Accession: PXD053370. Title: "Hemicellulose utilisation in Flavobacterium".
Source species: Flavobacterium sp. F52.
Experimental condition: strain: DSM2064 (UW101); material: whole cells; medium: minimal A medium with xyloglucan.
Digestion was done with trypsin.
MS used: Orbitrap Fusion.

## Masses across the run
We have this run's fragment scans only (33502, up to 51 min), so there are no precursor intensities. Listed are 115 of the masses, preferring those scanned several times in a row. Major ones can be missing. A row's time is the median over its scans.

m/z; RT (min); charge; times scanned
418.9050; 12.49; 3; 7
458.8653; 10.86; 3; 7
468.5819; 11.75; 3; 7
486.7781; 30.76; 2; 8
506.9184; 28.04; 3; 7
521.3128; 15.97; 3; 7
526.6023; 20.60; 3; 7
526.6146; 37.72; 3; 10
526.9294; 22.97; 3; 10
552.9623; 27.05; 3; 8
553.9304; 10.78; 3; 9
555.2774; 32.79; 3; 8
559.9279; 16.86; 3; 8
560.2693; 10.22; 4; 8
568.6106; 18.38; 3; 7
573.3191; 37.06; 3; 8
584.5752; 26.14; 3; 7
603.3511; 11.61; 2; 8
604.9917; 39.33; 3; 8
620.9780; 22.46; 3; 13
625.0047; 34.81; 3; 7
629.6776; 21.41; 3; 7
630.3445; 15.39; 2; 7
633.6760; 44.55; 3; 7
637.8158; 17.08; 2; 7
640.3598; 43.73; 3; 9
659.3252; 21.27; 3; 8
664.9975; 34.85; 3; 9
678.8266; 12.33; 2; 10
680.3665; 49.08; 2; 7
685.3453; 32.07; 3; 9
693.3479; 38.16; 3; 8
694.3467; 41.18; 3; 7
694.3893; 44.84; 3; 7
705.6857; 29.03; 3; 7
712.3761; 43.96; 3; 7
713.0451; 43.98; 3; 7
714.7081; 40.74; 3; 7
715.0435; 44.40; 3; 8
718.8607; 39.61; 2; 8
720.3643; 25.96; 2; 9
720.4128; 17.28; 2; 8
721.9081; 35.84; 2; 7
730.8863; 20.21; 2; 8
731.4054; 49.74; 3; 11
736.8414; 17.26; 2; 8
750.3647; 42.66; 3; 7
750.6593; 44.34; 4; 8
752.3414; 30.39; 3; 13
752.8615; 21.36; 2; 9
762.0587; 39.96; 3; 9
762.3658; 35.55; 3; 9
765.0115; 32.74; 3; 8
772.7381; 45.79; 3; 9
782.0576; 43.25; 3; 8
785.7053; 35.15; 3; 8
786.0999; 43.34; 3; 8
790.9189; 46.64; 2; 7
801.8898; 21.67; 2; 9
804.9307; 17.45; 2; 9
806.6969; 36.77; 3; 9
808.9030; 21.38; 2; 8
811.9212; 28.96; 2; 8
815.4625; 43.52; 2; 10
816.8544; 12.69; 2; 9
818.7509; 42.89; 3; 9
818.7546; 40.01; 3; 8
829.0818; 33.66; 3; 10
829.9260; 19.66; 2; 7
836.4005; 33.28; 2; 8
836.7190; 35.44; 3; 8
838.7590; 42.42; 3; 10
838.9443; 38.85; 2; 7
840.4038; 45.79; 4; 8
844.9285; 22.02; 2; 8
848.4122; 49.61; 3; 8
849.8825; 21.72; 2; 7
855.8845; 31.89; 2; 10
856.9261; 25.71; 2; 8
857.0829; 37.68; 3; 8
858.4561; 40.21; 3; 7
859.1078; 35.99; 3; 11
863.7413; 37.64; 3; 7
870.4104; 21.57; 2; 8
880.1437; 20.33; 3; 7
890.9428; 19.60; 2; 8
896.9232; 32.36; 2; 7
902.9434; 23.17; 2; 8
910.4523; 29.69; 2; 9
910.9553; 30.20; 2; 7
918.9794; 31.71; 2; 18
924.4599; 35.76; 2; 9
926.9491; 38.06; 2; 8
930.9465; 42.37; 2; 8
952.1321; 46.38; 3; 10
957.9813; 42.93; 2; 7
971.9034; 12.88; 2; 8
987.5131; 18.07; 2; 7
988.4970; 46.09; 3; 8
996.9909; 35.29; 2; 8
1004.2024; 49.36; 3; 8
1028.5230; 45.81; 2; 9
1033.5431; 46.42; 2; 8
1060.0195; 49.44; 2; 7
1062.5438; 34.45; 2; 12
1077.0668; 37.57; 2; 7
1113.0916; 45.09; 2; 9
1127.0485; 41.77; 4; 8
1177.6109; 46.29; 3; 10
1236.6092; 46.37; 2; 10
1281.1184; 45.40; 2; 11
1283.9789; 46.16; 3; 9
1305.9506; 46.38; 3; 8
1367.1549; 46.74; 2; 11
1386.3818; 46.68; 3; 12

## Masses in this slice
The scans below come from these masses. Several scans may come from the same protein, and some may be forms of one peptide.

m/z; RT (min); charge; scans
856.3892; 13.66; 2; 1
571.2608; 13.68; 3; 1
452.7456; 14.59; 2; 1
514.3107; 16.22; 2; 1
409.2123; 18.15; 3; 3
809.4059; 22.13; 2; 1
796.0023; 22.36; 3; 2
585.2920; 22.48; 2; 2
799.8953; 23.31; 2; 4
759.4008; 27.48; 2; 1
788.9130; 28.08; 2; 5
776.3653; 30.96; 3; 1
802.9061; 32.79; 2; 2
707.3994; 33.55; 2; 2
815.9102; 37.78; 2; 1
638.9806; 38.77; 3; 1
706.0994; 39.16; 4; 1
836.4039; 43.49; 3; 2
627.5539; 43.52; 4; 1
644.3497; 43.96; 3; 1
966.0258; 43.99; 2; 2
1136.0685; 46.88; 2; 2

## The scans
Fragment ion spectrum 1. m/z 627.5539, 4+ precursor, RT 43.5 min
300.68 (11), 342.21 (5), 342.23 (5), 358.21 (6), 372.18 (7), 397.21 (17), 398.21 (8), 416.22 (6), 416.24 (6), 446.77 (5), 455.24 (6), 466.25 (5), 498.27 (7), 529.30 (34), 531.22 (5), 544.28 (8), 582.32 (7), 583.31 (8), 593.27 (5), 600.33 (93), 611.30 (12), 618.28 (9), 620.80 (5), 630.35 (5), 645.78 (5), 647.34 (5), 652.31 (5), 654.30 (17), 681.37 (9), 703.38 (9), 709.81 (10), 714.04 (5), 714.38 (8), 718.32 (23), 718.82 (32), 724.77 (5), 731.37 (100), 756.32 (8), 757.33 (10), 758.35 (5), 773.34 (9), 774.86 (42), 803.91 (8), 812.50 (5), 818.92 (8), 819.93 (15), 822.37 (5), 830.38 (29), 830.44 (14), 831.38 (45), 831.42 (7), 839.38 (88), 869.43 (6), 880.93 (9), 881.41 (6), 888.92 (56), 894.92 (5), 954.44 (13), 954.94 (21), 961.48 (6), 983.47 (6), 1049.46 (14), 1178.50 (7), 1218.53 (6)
Peak identities: 372.18 is ELE internal, 397.21 is y3, 398.21 is b4-18, 416.22 is b4, 529.30 is b5, 544.28 is y4, 582.32 is b6-18, 583.31 is b6-17, 600.33 is b6, 703.38 is a7, 709.81 is y11-17(2+), 718.32 is y11(2+), 718.82 is y11(2+) 13C, 731.37 is b7, 756.32 is y6-17, 773.34 is y6, 774.86 is y12(2+), 830.38 is y13-18(2+), 830.44 is b8, 839.38 is y13(2+), 888.92 is y14(2+), 954.44 is y15(2+), 954.94 is y15(2+) 13C, 1049.46 is y8, 1178.50 is y9
Best candidate: DKATLAMVELEKEFENDFYSK
Match confidence: 99%

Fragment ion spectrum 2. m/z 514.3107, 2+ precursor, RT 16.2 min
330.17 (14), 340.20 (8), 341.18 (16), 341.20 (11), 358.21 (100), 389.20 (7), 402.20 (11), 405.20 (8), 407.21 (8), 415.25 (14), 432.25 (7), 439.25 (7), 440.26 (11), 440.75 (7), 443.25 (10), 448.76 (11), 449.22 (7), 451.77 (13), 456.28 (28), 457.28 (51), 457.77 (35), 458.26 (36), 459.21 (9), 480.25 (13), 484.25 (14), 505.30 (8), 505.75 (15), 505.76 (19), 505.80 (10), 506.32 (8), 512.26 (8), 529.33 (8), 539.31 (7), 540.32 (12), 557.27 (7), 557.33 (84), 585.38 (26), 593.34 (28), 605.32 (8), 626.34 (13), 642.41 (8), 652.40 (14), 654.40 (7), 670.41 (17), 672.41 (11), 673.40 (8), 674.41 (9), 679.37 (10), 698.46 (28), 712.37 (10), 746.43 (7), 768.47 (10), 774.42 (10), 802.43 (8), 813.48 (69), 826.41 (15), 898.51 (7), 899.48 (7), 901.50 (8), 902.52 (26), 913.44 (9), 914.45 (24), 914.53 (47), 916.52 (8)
Peak identities: 330.17 is b3, 341.18 is y3-17, 358.21 is y3, 415.25 is a4, 432.25 is b8-18(2+), 440.26 is y4-17, 443.25 is b4, 448.76 is y8-18(2+), 457.28 is y4, 457.77 is y8(2+), 458.26 is TDLK internal, 505.30 is p-18(2+), 505.80 is p-17(2+), 585.38 is y5, 642.41 is a6, 652.40 is b6-18, 670.41 is b6, 698.46 is y6, 813.48 is y7, 914.53 is y8
Best candidate: ITDLKVPNK
Match confidence: 99%
Source protein: Aldose 1-epimerase (SAMN02927916_0787, A0ABY0LB78, Flavobacterium anhuiense)

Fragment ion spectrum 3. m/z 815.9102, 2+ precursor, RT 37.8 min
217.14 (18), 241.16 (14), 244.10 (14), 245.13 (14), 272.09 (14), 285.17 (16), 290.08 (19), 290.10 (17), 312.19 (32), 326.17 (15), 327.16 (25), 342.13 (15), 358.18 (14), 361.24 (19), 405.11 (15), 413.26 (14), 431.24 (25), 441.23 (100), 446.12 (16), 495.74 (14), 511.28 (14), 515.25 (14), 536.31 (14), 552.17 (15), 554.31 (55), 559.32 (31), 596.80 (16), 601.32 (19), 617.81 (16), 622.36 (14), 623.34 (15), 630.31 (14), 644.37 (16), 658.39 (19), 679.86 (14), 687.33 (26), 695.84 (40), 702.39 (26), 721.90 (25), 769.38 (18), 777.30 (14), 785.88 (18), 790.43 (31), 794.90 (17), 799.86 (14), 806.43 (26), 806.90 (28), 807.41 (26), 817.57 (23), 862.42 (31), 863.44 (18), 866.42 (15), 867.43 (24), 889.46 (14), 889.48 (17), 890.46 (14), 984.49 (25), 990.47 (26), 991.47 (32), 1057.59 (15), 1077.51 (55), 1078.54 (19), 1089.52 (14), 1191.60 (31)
Peak identities: 241.16 is b2, 312.19 is b3, 431.24 is y3, 441.23 is b4, 495.74 is y8(2+), 536.31 is b5-18, 554.31 is b5, 623.34 is b6-18, 687.33 is y12-17(2+), 695.84 is y12(2+), 806.90 is p-18(2+), 807.41 is p-17(2+), 862.42 is y7, 990.47 is y8, 991.47 is y8 13C, 1077.51 is y9
Best candidate: [+26.0157]-TIAELSQTMAQFHK
Match confidence: 85%

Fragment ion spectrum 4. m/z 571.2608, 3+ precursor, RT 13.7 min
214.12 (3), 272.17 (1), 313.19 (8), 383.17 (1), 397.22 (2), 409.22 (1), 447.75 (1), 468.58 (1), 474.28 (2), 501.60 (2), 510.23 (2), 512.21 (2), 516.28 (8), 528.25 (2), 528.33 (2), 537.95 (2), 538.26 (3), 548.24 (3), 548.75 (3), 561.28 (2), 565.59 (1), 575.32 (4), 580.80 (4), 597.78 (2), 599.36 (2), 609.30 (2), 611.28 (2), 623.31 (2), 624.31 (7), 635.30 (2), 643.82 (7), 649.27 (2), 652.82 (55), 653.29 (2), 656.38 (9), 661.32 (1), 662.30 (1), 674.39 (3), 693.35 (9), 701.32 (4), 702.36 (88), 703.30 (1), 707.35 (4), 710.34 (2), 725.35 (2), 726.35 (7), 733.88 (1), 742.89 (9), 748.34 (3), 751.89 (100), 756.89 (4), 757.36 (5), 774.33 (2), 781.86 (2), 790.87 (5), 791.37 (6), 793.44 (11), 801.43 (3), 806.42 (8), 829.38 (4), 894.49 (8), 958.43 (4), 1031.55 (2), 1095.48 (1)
Peak identities: 409.22 is y3, 538.26 is y4, 548.24 is y8(2+), 565.59 is p-17(3+), 597.78 is y9(2+), 653.29 is y10-18(2+), 662.30 is y10(2+), 701.32 is y5, 726.35 is y11(2+), 781.86 is y12-18(2+), 790.87 is y12(2+), 791.37 is y12(2+) 13C, 829.38 is y6, 958.43 is y7, 1095.48 is y8
Best candidate: MEKEVHEQYEYAR
Match confidence: 90%
Source protein: 2TM domain-containing protein (BB050_01149, A0AAC9D088, Flavobacterium anhuiense)

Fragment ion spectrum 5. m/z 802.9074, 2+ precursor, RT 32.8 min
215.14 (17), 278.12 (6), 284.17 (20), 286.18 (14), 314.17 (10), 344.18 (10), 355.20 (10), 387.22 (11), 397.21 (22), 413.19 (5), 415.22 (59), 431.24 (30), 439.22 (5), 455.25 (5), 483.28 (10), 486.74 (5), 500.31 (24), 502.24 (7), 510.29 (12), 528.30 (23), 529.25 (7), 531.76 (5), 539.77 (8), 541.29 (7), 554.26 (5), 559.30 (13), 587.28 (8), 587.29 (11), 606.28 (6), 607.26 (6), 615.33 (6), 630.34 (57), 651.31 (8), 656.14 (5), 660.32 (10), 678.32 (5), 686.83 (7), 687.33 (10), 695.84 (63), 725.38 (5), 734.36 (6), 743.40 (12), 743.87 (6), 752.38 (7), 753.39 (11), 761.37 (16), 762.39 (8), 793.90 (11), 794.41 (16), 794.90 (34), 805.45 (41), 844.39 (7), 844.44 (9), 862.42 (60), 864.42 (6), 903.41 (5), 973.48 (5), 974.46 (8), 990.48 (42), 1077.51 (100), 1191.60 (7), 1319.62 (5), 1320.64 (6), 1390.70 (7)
Relative to scan 3, this peptide measures about 26.01 Da lighter. Recurring here: scan 3's y3, y7, y8, y9 and y12(2+). Moved by the same mass: that scan's b4 to 415.22, b5 to 528.30.
Peak identities: 284.17 is y2, 286.18 is b3, 314.17 is IAE internal, 387.22 is a4, 397.21 is b4-18, 415.22 is b4, 431.24 is y3, 486.74 is y8-18(2+), 500.31 is a5, 510.29 is b5-18, 528.30 is b5, 559.30 is y4, 587.29 is y10-17(2+), 615.33 is b6, 630.34 is y5, 651.31 is y11-18(2+), 660.32 is y11(2+), 686.83 is y12-18(2+), 687.33 is y12-17(2+), 695.84 is y12(2+), 725.38 is b7-18, 743.40 is b7, 743.87 is y13-17(2+), 752.38 is y13(2+), 761.37 is y6, 793.90 is p-18(2+), 794.41 is p-17(2+), 844.44 is b8, 862.42 is y7, 990.48 is y8, 1077.51 is y9
Best candidate: TIAELSQTMAQFHK
Match confidence: 99%

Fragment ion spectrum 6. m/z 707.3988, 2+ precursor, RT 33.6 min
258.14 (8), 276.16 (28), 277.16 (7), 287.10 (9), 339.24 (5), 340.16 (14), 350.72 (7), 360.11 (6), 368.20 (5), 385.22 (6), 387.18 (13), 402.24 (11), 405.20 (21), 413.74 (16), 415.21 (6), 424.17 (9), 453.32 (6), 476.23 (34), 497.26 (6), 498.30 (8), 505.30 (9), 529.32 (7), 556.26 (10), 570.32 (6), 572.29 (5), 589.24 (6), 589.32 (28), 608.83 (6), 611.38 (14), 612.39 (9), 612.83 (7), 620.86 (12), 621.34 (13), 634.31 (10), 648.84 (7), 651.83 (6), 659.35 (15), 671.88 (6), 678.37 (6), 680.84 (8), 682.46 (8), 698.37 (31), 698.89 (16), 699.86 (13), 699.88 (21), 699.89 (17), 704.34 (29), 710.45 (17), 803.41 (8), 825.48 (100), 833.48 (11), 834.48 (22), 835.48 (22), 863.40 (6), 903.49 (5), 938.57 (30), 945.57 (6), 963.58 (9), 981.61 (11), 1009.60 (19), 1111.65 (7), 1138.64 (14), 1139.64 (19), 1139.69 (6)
Peak identities: 258.14 is y2-18, 276.16 is y2, 368.20 is b3-17, 385.22 is b3, 387.18 is y3-18, 405.20 is y3, 476.23 is y4, 498.30 is b4, 505.30 is b9(2+), 572.29 is y5-17, 589.32 is y5, 611.38 is b5, 682.46 is a6, 698.89 is p-17(2+), 704.34 is y6, 710.45 is b6, 803.41 is y7, 825.48 is b7, 938.57 is b8, 981.61 is a9, 1009.60 is b9, 1138.64 is b10, 1139.64 is b10 13C
Best candidate: LRDLIVDIAEEK
Match confidence: 99%

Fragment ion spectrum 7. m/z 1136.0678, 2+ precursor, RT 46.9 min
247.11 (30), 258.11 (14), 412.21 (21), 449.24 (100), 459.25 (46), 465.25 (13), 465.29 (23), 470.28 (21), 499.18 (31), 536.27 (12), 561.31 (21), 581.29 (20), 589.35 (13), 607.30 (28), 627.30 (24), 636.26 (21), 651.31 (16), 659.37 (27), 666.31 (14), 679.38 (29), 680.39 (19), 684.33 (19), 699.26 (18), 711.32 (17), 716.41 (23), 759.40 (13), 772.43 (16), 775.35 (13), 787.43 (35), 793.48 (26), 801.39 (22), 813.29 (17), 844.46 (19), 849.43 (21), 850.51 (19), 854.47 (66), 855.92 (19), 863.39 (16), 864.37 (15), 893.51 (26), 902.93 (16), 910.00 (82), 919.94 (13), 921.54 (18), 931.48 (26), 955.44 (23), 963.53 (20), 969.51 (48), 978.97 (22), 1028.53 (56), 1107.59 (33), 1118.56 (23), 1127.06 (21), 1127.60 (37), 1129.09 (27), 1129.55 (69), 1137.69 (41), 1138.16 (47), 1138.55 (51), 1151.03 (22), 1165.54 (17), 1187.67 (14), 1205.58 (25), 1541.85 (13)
Peak identities: 459.25 is b4, 636.26 is y6, 659.37 is b6, 787.43 is b7, 844.46 is b8, 864.37 is y8, 1127.06 is p-18(2+), 1165.54 is y11
Best candidate: TPLFTVQGYVSTLLDGAMDDK
Match confidence: 90%
Source protein: histidine kinase (phoR_2, A0AAC9D1N9, Flavobacterium anhuiense)

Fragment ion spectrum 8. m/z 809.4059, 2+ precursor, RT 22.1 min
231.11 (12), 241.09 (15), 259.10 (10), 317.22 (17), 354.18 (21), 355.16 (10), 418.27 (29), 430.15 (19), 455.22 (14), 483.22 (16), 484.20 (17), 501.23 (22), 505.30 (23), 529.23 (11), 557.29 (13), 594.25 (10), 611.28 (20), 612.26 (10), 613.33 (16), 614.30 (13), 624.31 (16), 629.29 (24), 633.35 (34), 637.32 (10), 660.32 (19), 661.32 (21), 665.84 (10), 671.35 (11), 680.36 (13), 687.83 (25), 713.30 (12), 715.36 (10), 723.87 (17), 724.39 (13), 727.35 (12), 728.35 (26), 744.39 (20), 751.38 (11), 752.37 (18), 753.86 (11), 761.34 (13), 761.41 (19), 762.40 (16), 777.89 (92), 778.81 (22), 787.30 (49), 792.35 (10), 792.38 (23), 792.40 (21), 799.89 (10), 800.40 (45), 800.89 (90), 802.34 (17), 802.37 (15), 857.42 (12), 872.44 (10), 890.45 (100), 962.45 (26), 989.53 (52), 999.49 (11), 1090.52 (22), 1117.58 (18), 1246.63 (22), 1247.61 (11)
Peak identities: 231.11 is a3, 241.09 is b3-18, 259.10 is b3, 317.22 is y3, 354.18 is b4-18, 355.16 is b4-17, 418.27 is y4, 483.22 is b5-18, 484.20 is b5-17, 501.23 is b5, 505.30 is y5, 611.28 is b6-18, 612.26 is b6-17, 629.29 is b6, 633.35 is y6, 671.35 is y12-18(2+), 680.36 is y12(2+), 715.36 is y13-17(2+), 723.87 is y13(2+), 728.35 is b7, 744.39 is y7-17, 752.37 is y14(2+), 761.41 is y7, 800.40 is p-18(2+), 800.89 is p-17(2+), 857.42 is b8, 872.44 is y8-18, 890.45 is y8, 989.53 is y9, 1117.58 is y10, 1246.63 is y11
Best candidate: NGSIEQVEQQSTLGK
Match confidence: 99%

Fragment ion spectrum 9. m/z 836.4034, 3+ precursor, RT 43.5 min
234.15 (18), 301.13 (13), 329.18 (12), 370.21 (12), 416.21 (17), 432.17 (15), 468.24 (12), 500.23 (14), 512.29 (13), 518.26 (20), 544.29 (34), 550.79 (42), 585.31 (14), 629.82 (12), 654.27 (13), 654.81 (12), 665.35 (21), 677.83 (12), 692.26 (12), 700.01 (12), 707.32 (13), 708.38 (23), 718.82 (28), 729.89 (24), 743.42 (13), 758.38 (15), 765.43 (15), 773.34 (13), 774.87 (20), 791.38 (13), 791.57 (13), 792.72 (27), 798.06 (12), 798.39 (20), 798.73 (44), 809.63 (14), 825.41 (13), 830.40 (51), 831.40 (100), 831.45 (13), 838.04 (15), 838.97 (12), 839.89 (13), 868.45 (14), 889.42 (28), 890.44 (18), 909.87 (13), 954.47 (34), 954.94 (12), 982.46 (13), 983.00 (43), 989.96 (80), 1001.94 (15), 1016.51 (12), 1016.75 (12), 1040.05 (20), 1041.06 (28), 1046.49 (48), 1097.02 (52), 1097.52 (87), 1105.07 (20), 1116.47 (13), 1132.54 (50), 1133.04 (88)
The same neutral mass as scan 1, at another charge and at about the same time. The peaks in common include scan 1's b4, y4, y6 and y12(2+).
Peak identities: 234.15 is y2, 416.21 is b4, 544.29 is y4, 665.35 is b12(2+), 729.89 is b13(2+), 773.34 is y6, 774.87 is y12(2+), 798.06 is y20(3+), 798.39 is y20(3+) 13C, 798.73 is y20(3+) 13C2, 830.40 is p-18(3+), 982.46 is b17(2+), 989.96 is y16(2+), 1046.49 is y17(2+), 1097.02 is y18(2+), 1097.52 is y18(2+) 13C, 1132.54 is y19(2+), 1133.04 is y19(2+) 13C
Best candidate: DKATLAMVELEKEFENDFYSK
Match confidence: 99%

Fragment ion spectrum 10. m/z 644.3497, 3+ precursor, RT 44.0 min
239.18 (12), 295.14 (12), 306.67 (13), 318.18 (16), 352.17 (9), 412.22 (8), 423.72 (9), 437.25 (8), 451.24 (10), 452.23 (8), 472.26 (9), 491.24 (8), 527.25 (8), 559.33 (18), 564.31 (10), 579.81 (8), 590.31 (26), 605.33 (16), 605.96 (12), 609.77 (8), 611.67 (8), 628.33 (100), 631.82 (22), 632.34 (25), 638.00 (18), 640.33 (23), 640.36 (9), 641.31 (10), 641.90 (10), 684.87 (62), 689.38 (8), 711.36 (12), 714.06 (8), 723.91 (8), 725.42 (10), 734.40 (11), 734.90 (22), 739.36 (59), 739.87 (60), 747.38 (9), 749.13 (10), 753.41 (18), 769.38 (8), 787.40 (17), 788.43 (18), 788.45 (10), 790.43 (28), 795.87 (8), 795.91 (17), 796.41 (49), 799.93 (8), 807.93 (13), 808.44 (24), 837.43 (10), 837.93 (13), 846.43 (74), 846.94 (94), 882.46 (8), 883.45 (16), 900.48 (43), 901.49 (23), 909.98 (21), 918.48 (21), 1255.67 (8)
Peak identities: 590.31 is y5, 640.33 is b6, 689.38 is y6, 725.42 is a7, 753.41 is b7, 790.43 is y7, 808.44 is y14-18(2+), 883.45 is b8-17, 900.48 is b8, 918.48 is y8
Best candidate: IPSINDIFIQTVTENKV
Match confidence: 90%
Source protein: ABC transporter ATP-binding protein YxlF (yxlF_3, A0AAC9GIS0, Flavobacterium anhuiense)

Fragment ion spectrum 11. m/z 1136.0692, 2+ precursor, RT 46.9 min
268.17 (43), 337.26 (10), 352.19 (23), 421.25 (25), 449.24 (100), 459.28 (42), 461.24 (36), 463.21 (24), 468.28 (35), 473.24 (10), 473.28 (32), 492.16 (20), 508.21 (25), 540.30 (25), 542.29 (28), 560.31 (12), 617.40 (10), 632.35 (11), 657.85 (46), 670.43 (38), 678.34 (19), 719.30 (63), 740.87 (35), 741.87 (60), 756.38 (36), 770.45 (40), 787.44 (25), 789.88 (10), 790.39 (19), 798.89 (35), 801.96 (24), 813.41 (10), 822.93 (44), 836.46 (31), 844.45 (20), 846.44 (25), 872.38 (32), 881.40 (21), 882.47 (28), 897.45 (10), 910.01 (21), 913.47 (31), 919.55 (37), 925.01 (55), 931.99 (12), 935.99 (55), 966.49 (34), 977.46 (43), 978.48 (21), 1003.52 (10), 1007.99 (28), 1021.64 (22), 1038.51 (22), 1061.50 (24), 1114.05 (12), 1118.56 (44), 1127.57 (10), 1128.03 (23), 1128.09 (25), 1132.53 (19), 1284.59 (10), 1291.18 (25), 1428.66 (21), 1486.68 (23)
Peak identities: 508.21 is y4, 542.29 is b5-18, 560.31 is b5, 787.44 is b7, 844.45 is b8, 977.46 is y9, 1061.50 is y10-17, 1127.57 is p-17(2+)
Best candidate: TPLFTVQGYVSTLLDGAMDDK
Match confidence: 90%
Source protein: histidine kinase (phoR_2, A0AAC9D1N9, Flavobacterium anhuiense)

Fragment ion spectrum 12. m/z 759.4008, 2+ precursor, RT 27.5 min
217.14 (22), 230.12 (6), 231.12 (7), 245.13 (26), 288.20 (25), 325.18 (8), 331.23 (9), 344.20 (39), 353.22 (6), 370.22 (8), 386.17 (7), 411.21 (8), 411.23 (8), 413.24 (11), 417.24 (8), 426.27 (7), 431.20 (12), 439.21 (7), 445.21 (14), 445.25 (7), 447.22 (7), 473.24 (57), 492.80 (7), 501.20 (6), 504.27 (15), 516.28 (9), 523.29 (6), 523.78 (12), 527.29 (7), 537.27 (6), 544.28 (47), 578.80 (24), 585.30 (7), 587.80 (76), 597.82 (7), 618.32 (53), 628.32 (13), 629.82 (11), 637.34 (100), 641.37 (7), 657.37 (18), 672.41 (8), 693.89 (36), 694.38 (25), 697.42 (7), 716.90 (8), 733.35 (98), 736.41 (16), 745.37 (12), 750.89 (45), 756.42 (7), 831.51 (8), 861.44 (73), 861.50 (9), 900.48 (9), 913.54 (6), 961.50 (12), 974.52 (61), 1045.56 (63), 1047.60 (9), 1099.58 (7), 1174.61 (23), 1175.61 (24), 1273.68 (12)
Peak identities: 217.14 is a2, 245.13 is b2, 288.20 is y2, 344.20 is b3, 413.24 is IVEA internal, 417.24 is y3, 445.21 is KDNS internal, 445.25 is a4, 473.24 is b4, 504.27 is y4, 516.28 is a5, 523.29 is y9(2+), 544.28 is b5, 578.80 is y10-18(2+), 587.80 is y10(2+), 618.32 is y5, 637.34 is y11(2+), 657.37 is b6, 693.89 is y12(2+), 733.35 is y6, 750.89 is p-17(2+), 861.44 is y7, 900.48 is b8, 974.52 is y8, 1045.56 is y9, 1174.61 is y10, 1175.61 is y10 13C, 1273.68 is y11
Best candidate: MIVEALKDNSELR
Match confidence: 99%

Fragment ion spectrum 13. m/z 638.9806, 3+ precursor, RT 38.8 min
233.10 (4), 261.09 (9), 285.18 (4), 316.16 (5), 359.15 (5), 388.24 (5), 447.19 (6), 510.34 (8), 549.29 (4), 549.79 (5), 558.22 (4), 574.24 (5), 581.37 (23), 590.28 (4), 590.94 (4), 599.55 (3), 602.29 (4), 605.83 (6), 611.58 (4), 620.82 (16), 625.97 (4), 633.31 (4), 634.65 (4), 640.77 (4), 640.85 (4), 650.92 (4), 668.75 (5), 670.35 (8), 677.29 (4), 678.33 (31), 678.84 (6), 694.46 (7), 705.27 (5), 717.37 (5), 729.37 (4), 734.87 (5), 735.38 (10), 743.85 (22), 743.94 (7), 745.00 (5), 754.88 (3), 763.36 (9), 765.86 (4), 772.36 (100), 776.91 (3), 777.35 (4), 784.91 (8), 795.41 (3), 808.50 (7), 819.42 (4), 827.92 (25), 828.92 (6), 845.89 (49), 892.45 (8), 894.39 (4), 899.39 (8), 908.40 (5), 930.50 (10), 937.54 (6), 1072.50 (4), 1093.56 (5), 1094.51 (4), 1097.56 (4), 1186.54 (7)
Peak identities: 233.10 is a2, 261.09 is b2, 447.19 is b4, 510.34 is y4, 549.29 is y9(2+), 558.22 is b5-18, 581.37 is y5, 605.83 is y10(2+), 633.31 is p-17(3+), 670.35 is y11(2+), 694.46 is y6, 705.27 is b6, 734.87 is y12(2+), 808.50 is y7, 819.42 is y14-17(2+), 827.92 is y14(2+), 892.45 is y15(2+), 937.54 is y8, 1097.56 is y9
Best candidate: MESVEELC[+57.0215]ENIALIHK
Match confidence: 99%
Source protein: ABC transporter ATP-binding protein YxlF (yxlF_3, A0AAC9GIS0, Flavobacterium anhuiense)

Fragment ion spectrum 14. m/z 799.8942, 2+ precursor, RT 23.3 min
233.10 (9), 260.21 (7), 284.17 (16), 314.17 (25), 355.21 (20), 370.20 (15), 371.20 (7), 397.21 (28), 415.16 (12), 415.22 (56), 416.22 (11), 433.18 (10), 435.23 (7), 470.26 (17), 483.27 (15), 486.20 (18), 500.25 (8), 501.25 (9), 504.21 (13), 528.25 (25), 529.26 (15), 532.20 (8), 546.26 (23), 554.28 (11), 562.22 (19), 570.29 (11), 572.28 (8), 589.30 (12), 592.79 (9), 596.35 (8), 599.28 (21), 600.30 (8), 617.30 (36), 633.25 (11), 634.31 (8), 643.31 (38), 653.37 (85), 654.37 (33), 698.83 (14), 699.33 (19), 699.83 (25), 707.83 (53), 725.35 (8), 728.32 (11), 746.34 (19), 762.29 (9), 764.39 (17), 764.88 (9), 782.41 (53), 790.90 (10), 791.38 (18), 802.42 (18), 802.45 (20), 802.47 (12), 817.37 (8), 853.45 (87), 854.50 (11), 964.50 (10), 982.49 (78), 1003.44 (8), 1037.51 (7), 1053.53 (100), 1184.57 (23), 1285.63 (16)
Peak identities: 233.10 is TM internal, 284.17 is y2, 314.17 is b3, 355.21 is y3, 397.21 is b4-18, 415.22 is b4, 433.18 is ETMA internal, 483.27 is y4, 528.25 is b5-18, 546.26 is b5, 589.30 is a6, 592.79 is y11(2+), 596.35 is y5, 599.28 is b6-18, 617.30 is b6, 634.31 is y12-18(2+), 643.31 is y12(2+), 653.37 is y6, 698.83 is y13-18(2+), 699.33 is y13-17(2+), 699.83 is y13-17(2+) 13C, 707.83 is y13(2+), 728.32 is b7-18, 746.34 is b7, 764.39 is y14(2+), 782.41 is y7, 790.90 is p-18(2+), 791.38 is p-17(2+), 817.37 is b8, 853.45 is y8, 964.50 is y9-18, 982.49 is y9, 1003.44 is b10, 1053.53 is y10, 1184.57 is y11, 1285.63 is y12
Best candidate: AIETMAEAEGLQAHK
Match confidence: 99%

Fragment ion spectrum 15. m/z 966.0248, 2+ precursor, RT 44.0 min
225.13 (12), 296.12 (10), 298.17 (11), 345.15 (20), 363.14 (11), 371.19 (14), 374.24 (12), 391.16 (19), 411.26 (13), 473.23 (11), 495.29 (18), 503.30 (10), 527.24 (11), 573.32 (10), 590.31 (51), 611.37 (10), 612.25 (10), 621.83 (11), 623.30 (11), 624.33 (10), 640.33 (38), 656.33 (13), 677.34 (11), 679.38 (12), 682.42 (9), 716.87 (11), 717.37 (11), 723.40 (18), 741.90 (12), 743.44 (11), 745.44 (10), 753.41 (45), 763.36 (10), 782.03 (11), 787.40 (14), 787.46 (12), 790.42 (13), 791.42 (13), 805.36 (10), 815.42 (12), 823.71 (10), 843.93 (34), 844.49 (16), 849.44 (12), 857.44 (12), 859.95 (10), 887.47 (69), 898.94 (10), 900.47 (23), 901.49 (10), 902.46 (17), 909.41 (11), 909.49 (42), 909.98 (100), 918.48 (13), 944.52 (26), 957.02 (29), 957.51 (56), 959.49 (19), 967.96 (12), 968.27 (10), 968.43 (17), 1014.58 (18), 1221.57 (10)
The same neutral mass as scan 10, in a different charge state and at about the same time. Shared peaks include that scan's b6, b7, b8, y5, y7 and y8.
Peak identities: 298.17 is b3, 374.24 is IFI internal, 411.26 is b4, 473.23 is TENK internal, 527.24 is PSIND internal, 590.31 is y5, 623.30 is b6-17, 640.33 is b6, 753.41 is b7, 790.42 is y7, 900.47 is b8, 909.49 is y16(2+), 918.48 is y8, 957.02 is p-18(2+), 957.51 is p-17(2+)
Best candidate: IPSINDIFIQTVTENKV
Match confidence: 99%
Source protein: ABC transporter ATP-binding protein YxlF (yxlF_3, A0AAC9GIS0, Flavobacterium anhuiense)

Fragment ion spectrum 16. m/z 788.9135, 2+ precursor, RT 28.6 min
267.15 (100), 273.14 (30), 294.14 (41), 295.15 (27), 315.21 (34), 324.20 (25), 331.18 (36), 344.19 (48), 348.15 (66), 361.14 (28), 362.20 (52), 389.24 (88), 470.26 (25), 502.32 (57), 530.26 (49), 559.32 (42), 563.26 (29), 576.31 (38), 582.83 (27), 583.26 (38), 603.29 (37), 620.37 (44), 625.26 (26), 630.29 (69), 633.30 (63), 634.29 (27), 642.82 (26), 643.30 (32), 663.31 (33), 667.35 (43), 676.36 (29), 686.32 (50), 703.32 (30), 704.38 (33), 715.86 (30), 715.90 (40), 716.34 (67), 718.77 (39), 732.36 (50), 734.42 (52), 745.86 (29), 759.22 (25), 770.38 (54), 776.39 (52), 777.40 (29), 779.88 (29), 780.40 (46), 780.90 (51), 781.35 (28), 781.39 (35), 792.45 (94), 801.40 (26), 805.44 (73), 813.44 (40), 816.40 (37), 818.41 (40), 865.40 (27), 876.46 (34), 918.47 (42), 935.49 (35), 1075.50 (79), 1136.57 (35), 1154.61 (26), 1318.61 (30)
Peak identities: 389.24 is y3, 502.32 is y4, 642.82 is b11-17(2+), 715.86 is b12(2+), 716.34 is y12-17(2+), 780.40 is p-17(2+), 780.90 is p-17(2+) 13C, 818.41 is b7, 1075.50 is b9
Best candidate: KAELFNDQEILEK
Match confidence: 90%

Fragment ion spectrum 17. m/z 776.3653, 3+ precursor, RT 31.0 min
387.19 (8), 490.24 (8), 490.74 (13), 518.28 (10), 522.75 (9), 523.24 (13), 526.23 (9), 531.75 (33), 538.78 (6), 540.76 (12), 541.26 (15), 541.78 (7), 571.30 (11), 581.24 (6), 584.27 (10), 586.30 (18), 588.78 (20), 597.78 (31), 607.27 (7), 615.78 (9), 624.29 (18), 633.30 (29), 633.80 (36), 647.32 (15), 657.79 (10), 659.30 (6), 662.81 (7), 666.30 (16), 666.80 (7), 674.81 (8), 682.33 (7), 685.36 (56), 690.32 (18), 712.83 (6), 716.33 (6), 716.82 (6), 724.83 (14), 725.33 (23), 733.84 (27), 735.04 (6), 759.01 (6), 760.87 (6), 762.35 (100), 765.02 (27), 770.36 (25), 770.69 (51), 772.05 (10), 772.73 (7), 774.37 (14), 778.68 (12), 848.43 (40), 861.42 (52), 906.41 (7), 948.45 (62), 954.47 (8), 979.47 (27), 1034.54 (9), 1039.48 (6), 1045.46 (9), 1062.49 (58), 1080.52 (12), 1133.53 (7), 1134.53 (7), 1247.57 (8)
Peak identities: 387.19 is y3-18, 490.24 is b8(2+), 518.28 is y4, 522.75 is y9-18(2+), 523.24 is y9-17(2+), 531.75 is y9(2+), 540.76 is b9(2+), 541.26 is b9(2+) 13C, 586.30 is b5, 588.78 is b10-18(2+), 597.78 is b10(2+), 615.78 is y11-17(2+), 624.29 is y11(2+), 633.30 is b11(2+), 633.80 is b11(2+) 13C, 647.32 is y5, 666.30 is y12-17(2+), 674.81 is y12(2+), 685.36 is b6, 690.32 is b12(2+), 724.83 is b13-18(2+), 725.33 is b13-17(2+), 733.84 is b13(2+), 762.35 is y6, 770.36 is p-18(3+), 770.69 is p-17(3+), 774.37 is b14-18(2+), 848.43 is b7, 861.42 is y7, 948.45 is y8, 979.47 is b8, 1045.46 is y9-17, 1062.49 is y9, 1080.52 is b9, 1133.53 is y10, 1134.53 is y10 13C, 1247.57 is y11
Best candidate: YATHLVYMTNANSVDELEEK
Match confidence: 99%

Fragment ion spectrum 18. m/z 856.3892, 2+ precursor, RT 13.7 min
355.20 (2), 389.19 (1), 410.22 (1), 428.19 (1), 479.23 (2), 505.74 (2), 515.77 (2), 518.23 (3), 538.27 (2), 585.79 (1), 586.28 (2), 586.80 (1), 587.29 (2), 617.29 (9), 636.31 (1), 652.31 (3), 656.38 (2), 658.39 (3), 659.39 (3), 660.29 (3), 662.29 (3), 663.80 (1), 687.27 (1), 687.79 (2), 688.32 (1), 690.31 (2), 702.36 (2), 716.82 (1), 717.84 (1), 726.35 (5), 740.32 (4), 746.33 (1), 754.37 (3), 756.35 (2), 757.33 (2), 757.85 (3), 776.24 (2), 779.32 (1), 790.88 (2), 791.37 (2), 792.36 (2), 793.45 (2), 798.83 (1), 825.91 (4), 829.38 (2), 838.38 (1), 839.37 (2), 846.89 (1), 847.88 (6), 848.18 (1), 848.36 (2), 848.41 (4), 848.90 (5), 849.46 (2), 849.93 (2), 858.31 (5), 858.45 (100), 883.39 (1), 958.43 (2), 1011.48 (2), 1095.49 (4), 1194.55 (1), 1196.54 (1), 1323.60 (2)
Same neutral mass as scan 4, in a different charge state and at about the same time. Shared peaks include scan 4's y4, y6, y7, y8, y10(2+), y11(2+) and y12(2+).
Peak identities: 389.19 is b3, 518.23 is b4, 538.27 is y4, 617.29 is b5, 662.29 is y10(2+), 717.84 is y11-17(2+), 726.35 is y11(2+), 790.88 is y12(2+), 829.38 is y6, 847.88 is p-17(2+), 883.39 is b7, 958.43 is y7, 1095.49 is y8, 1194.55 is y9, 1323.60 is y10
Best candidate: MEKEVHEQYEYAR
Match confidence: 99%
Source protein: 2TM domain-containing protein (BB050_01149, A0AAC9D088, Flavobacterium anhuiense)

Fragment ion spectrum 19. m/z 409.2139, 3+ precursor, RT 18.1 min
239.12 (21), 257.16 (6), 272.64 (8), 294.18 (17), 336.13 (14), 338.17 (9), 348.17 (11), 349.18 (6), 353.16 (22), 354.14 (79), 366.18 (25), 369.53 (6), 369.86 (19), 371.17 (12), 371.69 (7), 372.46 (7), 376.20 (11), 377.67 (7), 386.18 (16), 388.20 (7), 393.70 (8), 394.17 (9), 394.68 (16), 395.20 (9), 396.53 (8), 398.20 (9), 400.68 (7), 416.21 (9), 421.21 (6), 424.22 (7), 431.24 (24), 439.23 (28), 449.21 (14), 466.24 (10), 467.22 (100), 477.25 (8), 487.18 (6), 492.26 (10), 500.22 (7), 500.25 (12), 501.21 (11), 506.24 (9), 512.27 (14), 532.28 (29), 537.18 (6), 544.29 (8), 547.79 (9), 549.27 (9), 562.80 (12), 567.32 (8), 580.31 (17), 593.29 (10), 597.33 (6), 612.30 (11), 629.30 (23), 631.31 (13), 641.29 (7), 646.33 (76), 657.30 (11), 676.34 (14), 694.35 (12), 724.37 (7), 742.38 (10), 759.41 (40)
Peak identities: 294.18 is y2, 336.13 is b3-18, 353.16 is NTH internal, 354.14 is b3, 366.18 is HDI internal, 371.69 is y6-17(2+), 386.18 is THF internal, 398.20 is b7(2+), 431.24 is y3, 439.23 is a4, 449.21 is b4-18, 466.24 is LNTH internal, 467.22 is b4, 500.22 is NTHF internal, 532.28 is y4, 562.80 is y9(2+), 580.31 is b5, 629.30 is y5-17, 646.33 is y5, 676.34 is b6-18, 694.35 is b6, 742.38 is y6-17, 759.41 is y6
Best candidate: THDILNTHFK
Match confidence: 98%

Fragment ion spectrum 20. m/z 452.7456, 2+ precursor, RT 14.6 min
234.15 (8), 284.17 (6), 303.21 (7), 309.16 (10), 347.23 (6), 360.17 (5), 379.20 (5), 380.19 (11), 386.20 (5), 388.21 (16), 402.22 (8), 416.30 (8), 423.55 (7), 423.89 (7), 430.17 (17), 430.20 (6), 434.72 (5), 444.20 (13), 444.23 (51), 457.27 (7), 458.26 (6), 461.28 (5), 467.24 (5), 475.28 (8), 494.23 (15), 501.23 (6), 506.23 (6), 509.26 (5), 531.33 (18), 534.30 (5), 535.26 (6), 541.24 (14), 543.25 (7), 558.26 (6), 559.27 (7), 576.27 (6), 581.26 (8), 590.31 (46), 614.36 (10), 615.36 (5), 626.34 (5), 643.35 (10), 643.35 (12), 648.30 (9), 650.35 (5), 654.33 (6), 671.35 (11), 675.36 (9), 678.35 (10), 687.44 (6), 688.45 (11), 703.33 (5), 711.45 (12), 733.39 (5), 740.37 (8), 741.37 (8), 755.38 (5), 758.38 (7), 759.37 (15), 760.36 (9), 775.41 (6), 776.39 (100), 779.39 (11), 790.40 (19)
Peak identities: 234.15 is y2, 347.23 is y3, 380.19 is y6-17(2+), 430.17 is WDQ internal, 430.20 is b3, 444.20 is DQLS internal, 444.23 is p-17(2+), 457.27 is y4-18, 458.26 is y4-17, 475.28 is y4, 541.24 is b4-17, 543.25 is WDQL internal, 558.26 is b4, 590.31 is y5, 643.35 is a5, 654.33 is b5-17, 671.35 is b5, 740.37 is b6-18, 741.37 is b6-17, 758.38 is b6, 759.37 is y6-17, 776.39 is y6
Best candidate: KWDQLSK
Match confidence: 99%

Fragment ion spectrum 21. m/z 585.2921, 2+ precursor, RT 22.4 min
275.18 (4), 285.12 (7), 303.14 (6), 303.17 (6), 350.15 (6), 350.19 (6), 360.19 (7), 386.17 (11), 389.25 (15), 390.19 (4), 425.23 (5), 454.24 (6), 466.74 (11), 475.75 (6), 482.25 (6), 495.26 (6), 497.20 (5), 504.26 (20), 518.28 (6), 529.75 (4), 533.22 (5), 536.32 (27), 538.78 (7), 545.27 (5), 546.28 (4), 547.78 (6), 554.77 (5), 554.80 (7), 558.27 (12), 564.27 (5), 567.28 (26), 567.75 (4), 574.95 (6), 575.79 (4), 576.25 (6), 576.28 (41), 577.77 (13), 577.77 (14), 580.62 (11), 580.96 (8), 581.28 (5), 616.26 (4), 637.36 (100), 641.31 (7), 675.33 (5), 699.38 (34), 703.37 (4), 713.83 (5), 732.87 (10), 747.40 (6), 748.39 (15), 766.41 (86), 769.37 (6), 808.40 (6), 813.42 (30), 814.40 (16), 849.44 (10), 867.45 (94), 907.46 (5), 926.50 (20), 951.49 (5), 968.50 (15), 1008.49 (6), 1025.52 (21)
Peak identities: 386.17 is b5-18, 389.25 is y3, 425.23 is y7-18(2+), 475.75 is y8-18(2+), 504.26 is y9-18(2+), 536.32 is y4, 547.78 is y10-18(2+), 576.28 is p-18(2+), 616.26 is b7-18, 637.36 is y5, 748.39 is y6-18, 766.41 is y6, 849.44 is y7-18, 867.45 is y7, 968.50 is y8, 1008.49 is y9-17, 1025.52 is y9
Best candidate: GSGTTETFTIR
Match confidence: 99%

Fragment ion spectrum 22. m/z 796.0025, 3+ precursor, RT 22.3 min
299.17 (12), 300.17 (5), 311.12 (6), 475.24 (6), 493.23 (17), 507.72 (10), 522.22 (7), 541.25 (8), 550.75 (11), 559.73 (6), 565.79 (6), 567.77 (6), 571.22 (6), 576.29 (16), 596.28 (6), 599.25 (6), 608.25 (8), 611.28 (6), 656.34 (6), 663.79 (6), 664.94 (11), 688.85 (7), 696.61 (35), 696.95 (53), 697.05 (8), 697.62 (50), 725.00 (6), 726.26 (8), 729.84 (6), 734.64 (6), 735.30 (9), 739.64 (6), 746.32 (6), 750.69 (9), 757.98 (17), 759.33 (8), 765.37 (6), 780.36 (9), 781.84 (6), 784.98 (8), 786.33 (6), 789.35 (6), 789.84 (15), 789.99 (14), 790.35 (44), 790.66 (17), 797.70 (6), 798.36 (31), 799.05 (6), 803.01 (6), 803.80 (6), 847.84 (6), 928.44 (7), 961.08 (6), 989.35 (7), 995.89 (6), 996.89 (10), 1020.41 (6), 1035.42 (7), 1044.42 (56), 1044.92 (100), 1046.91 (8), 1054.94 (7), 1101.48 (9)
Peak identities: 299.17 is b3, 493.23 is y8(2+), 550.75 is y9(2+), 599.25 is y10-18(2+), 608.25 is y10(2+), 663.79 is y11-18(2+), 696.61 is y17(3+), 696.95 is y17(3+) 13C, 746.32 is y12(2+), 757.98 is y19(3+), 765.37 is y6, 789.84 is y13(2+), 789.99 is p-18(3+), 928.44 is y7, 995.89 is y16(2+), 1035.42 is y17-18(2+), 1044.42 is y17(2+), 1044.92 is y17(2+) 13C, 1054.94 is b18(2+)
Best candidate: NAIPHC[+57.0215]DSFEDN[+0.9840]GYTKEEMK
Match confidence: 98%

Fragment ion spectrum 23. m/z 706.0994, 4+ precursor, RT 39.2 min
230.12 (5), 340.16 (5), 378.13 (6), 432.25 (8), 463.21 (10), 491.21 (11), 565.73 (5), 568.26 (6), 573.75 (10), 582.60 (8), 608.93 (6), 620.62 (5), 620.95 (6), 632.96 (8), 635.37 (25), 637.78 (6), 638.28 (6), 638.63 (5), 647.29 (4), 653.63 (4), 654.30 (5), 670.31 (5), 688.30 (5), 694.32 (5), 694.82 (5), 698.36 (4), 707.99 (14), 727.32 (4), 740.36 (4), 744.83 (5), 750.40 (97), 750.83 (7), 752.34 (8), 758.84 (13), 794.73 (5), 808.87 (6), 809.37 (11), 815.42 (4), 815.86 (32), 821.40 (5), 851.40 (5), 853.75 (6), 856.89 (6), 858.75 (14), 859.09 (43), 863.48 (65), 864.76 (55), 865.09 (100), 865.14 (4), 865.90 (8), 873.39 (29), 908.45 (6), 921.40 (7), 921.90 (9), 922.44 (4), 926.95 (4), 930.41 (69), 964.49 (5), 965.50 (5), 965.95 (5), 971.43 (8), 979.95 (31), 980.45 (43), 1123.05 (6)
Peak identities: 340.16 is QPN internal, 432.25 is y7(2+), 491.21 is LDFD internal, 582.60 is b15(3+), 620.62 is b16(3+), 635.37 is y5, 653.63 is b17(3+), 688.30 is b12(2+), 750.40 is y6, 752.34 is b13(2+), 808.87 is b14(2+), 809.37 is b14(2+) 13C, 863.48 is y7, 864.76 is y22(3+), 865.09 is y22(3+) 13C, 873.39 is b15(2+), 921.40 is b16-18(2+), 921.90 is b16-17(2+), 930.41 is b16(2+), 964.49 is y16(2+), 971.43 is b17-17(2+), 979.95 is b17(2+), 980.45 is b17(2+) 13C
Best candidate: TQPNHNTTTQDHQLENVLDFDIIK
Match confidence: 90%

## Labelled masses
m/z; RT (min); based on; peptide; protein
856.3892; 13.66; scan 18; MEKEVHEQYEYAR; 2TM domain-containing protein (A0AAC9D088)
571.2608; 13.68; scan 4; MEKEVHEQYEYAR; 2TM domain-containing protein (A0AAC9D088)
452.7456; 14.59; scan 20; KWDQLSK; -
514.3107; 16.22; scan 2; ITDLKVPNK; Aldose 1-epimerase (A0ABY0LB78)
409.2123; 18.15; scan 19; THDILNTHFK; -
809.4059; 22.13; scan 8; NGSIEQVEQQSTLGK; -
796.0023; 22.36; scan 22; NAIPHC[+57.0215]DSFEDN[+0.9840]GYTKEEMK; -
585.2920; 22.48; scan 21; GSGTTETFTIR; -
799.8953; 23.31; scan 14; AIETMAEAEGLQAHK; -
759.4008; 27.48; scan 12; MIVEALKDNSELR; -
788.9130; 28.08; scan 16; KAELFNDQEILEK; -
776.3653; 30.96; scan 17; YATHLVYMTNANSVDELEEK; -
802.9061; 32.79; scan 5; TIAELSQTMAQFHK; -
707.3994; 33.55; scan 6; LRDLIVDIAEEK; -
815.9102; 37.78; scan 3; [+26.0157]-TIAELSQTMAQFHK; -
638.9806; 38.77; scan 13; MESVEELC[+57.0215]ENIALIHK; ABC transporter ATP-binding protein YxlF (A0AAC9GIS0)
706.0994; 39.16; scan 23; TQPNHNTTTQDHQLENVLDFDIIK; -
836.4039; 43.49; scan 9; DKATLAMVELEKEFENDFYSK; -
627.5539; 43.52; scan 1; DKATLAMVELEKEFENDFYSK; -
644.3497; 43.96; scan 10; IPSINDIFIQTVTENKV; ABC transporter ATP-binding protein YxlF (A0AAC9GIS0)
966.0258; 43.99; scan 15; IPSINDIFIQTVTENKV; ABC transporter ATP-binding protein YxlF (A0AAC9GIS0)
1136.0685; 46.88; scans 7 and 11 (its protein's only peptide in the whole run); TPLFTVQGYVSTLLDGAMDDK; histidine kinase (A0AAC9D1N9) (rests on one peptide)

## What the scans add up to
- Scans 10, 13 and 15: 2 peptides of ABC transporter ATP-binding protein YxlF (yxlF_3, A0AAC9GIS0, Flavobacterium anhuiense). These scans cover residues 192-207 and 293-309 of its 309 residues.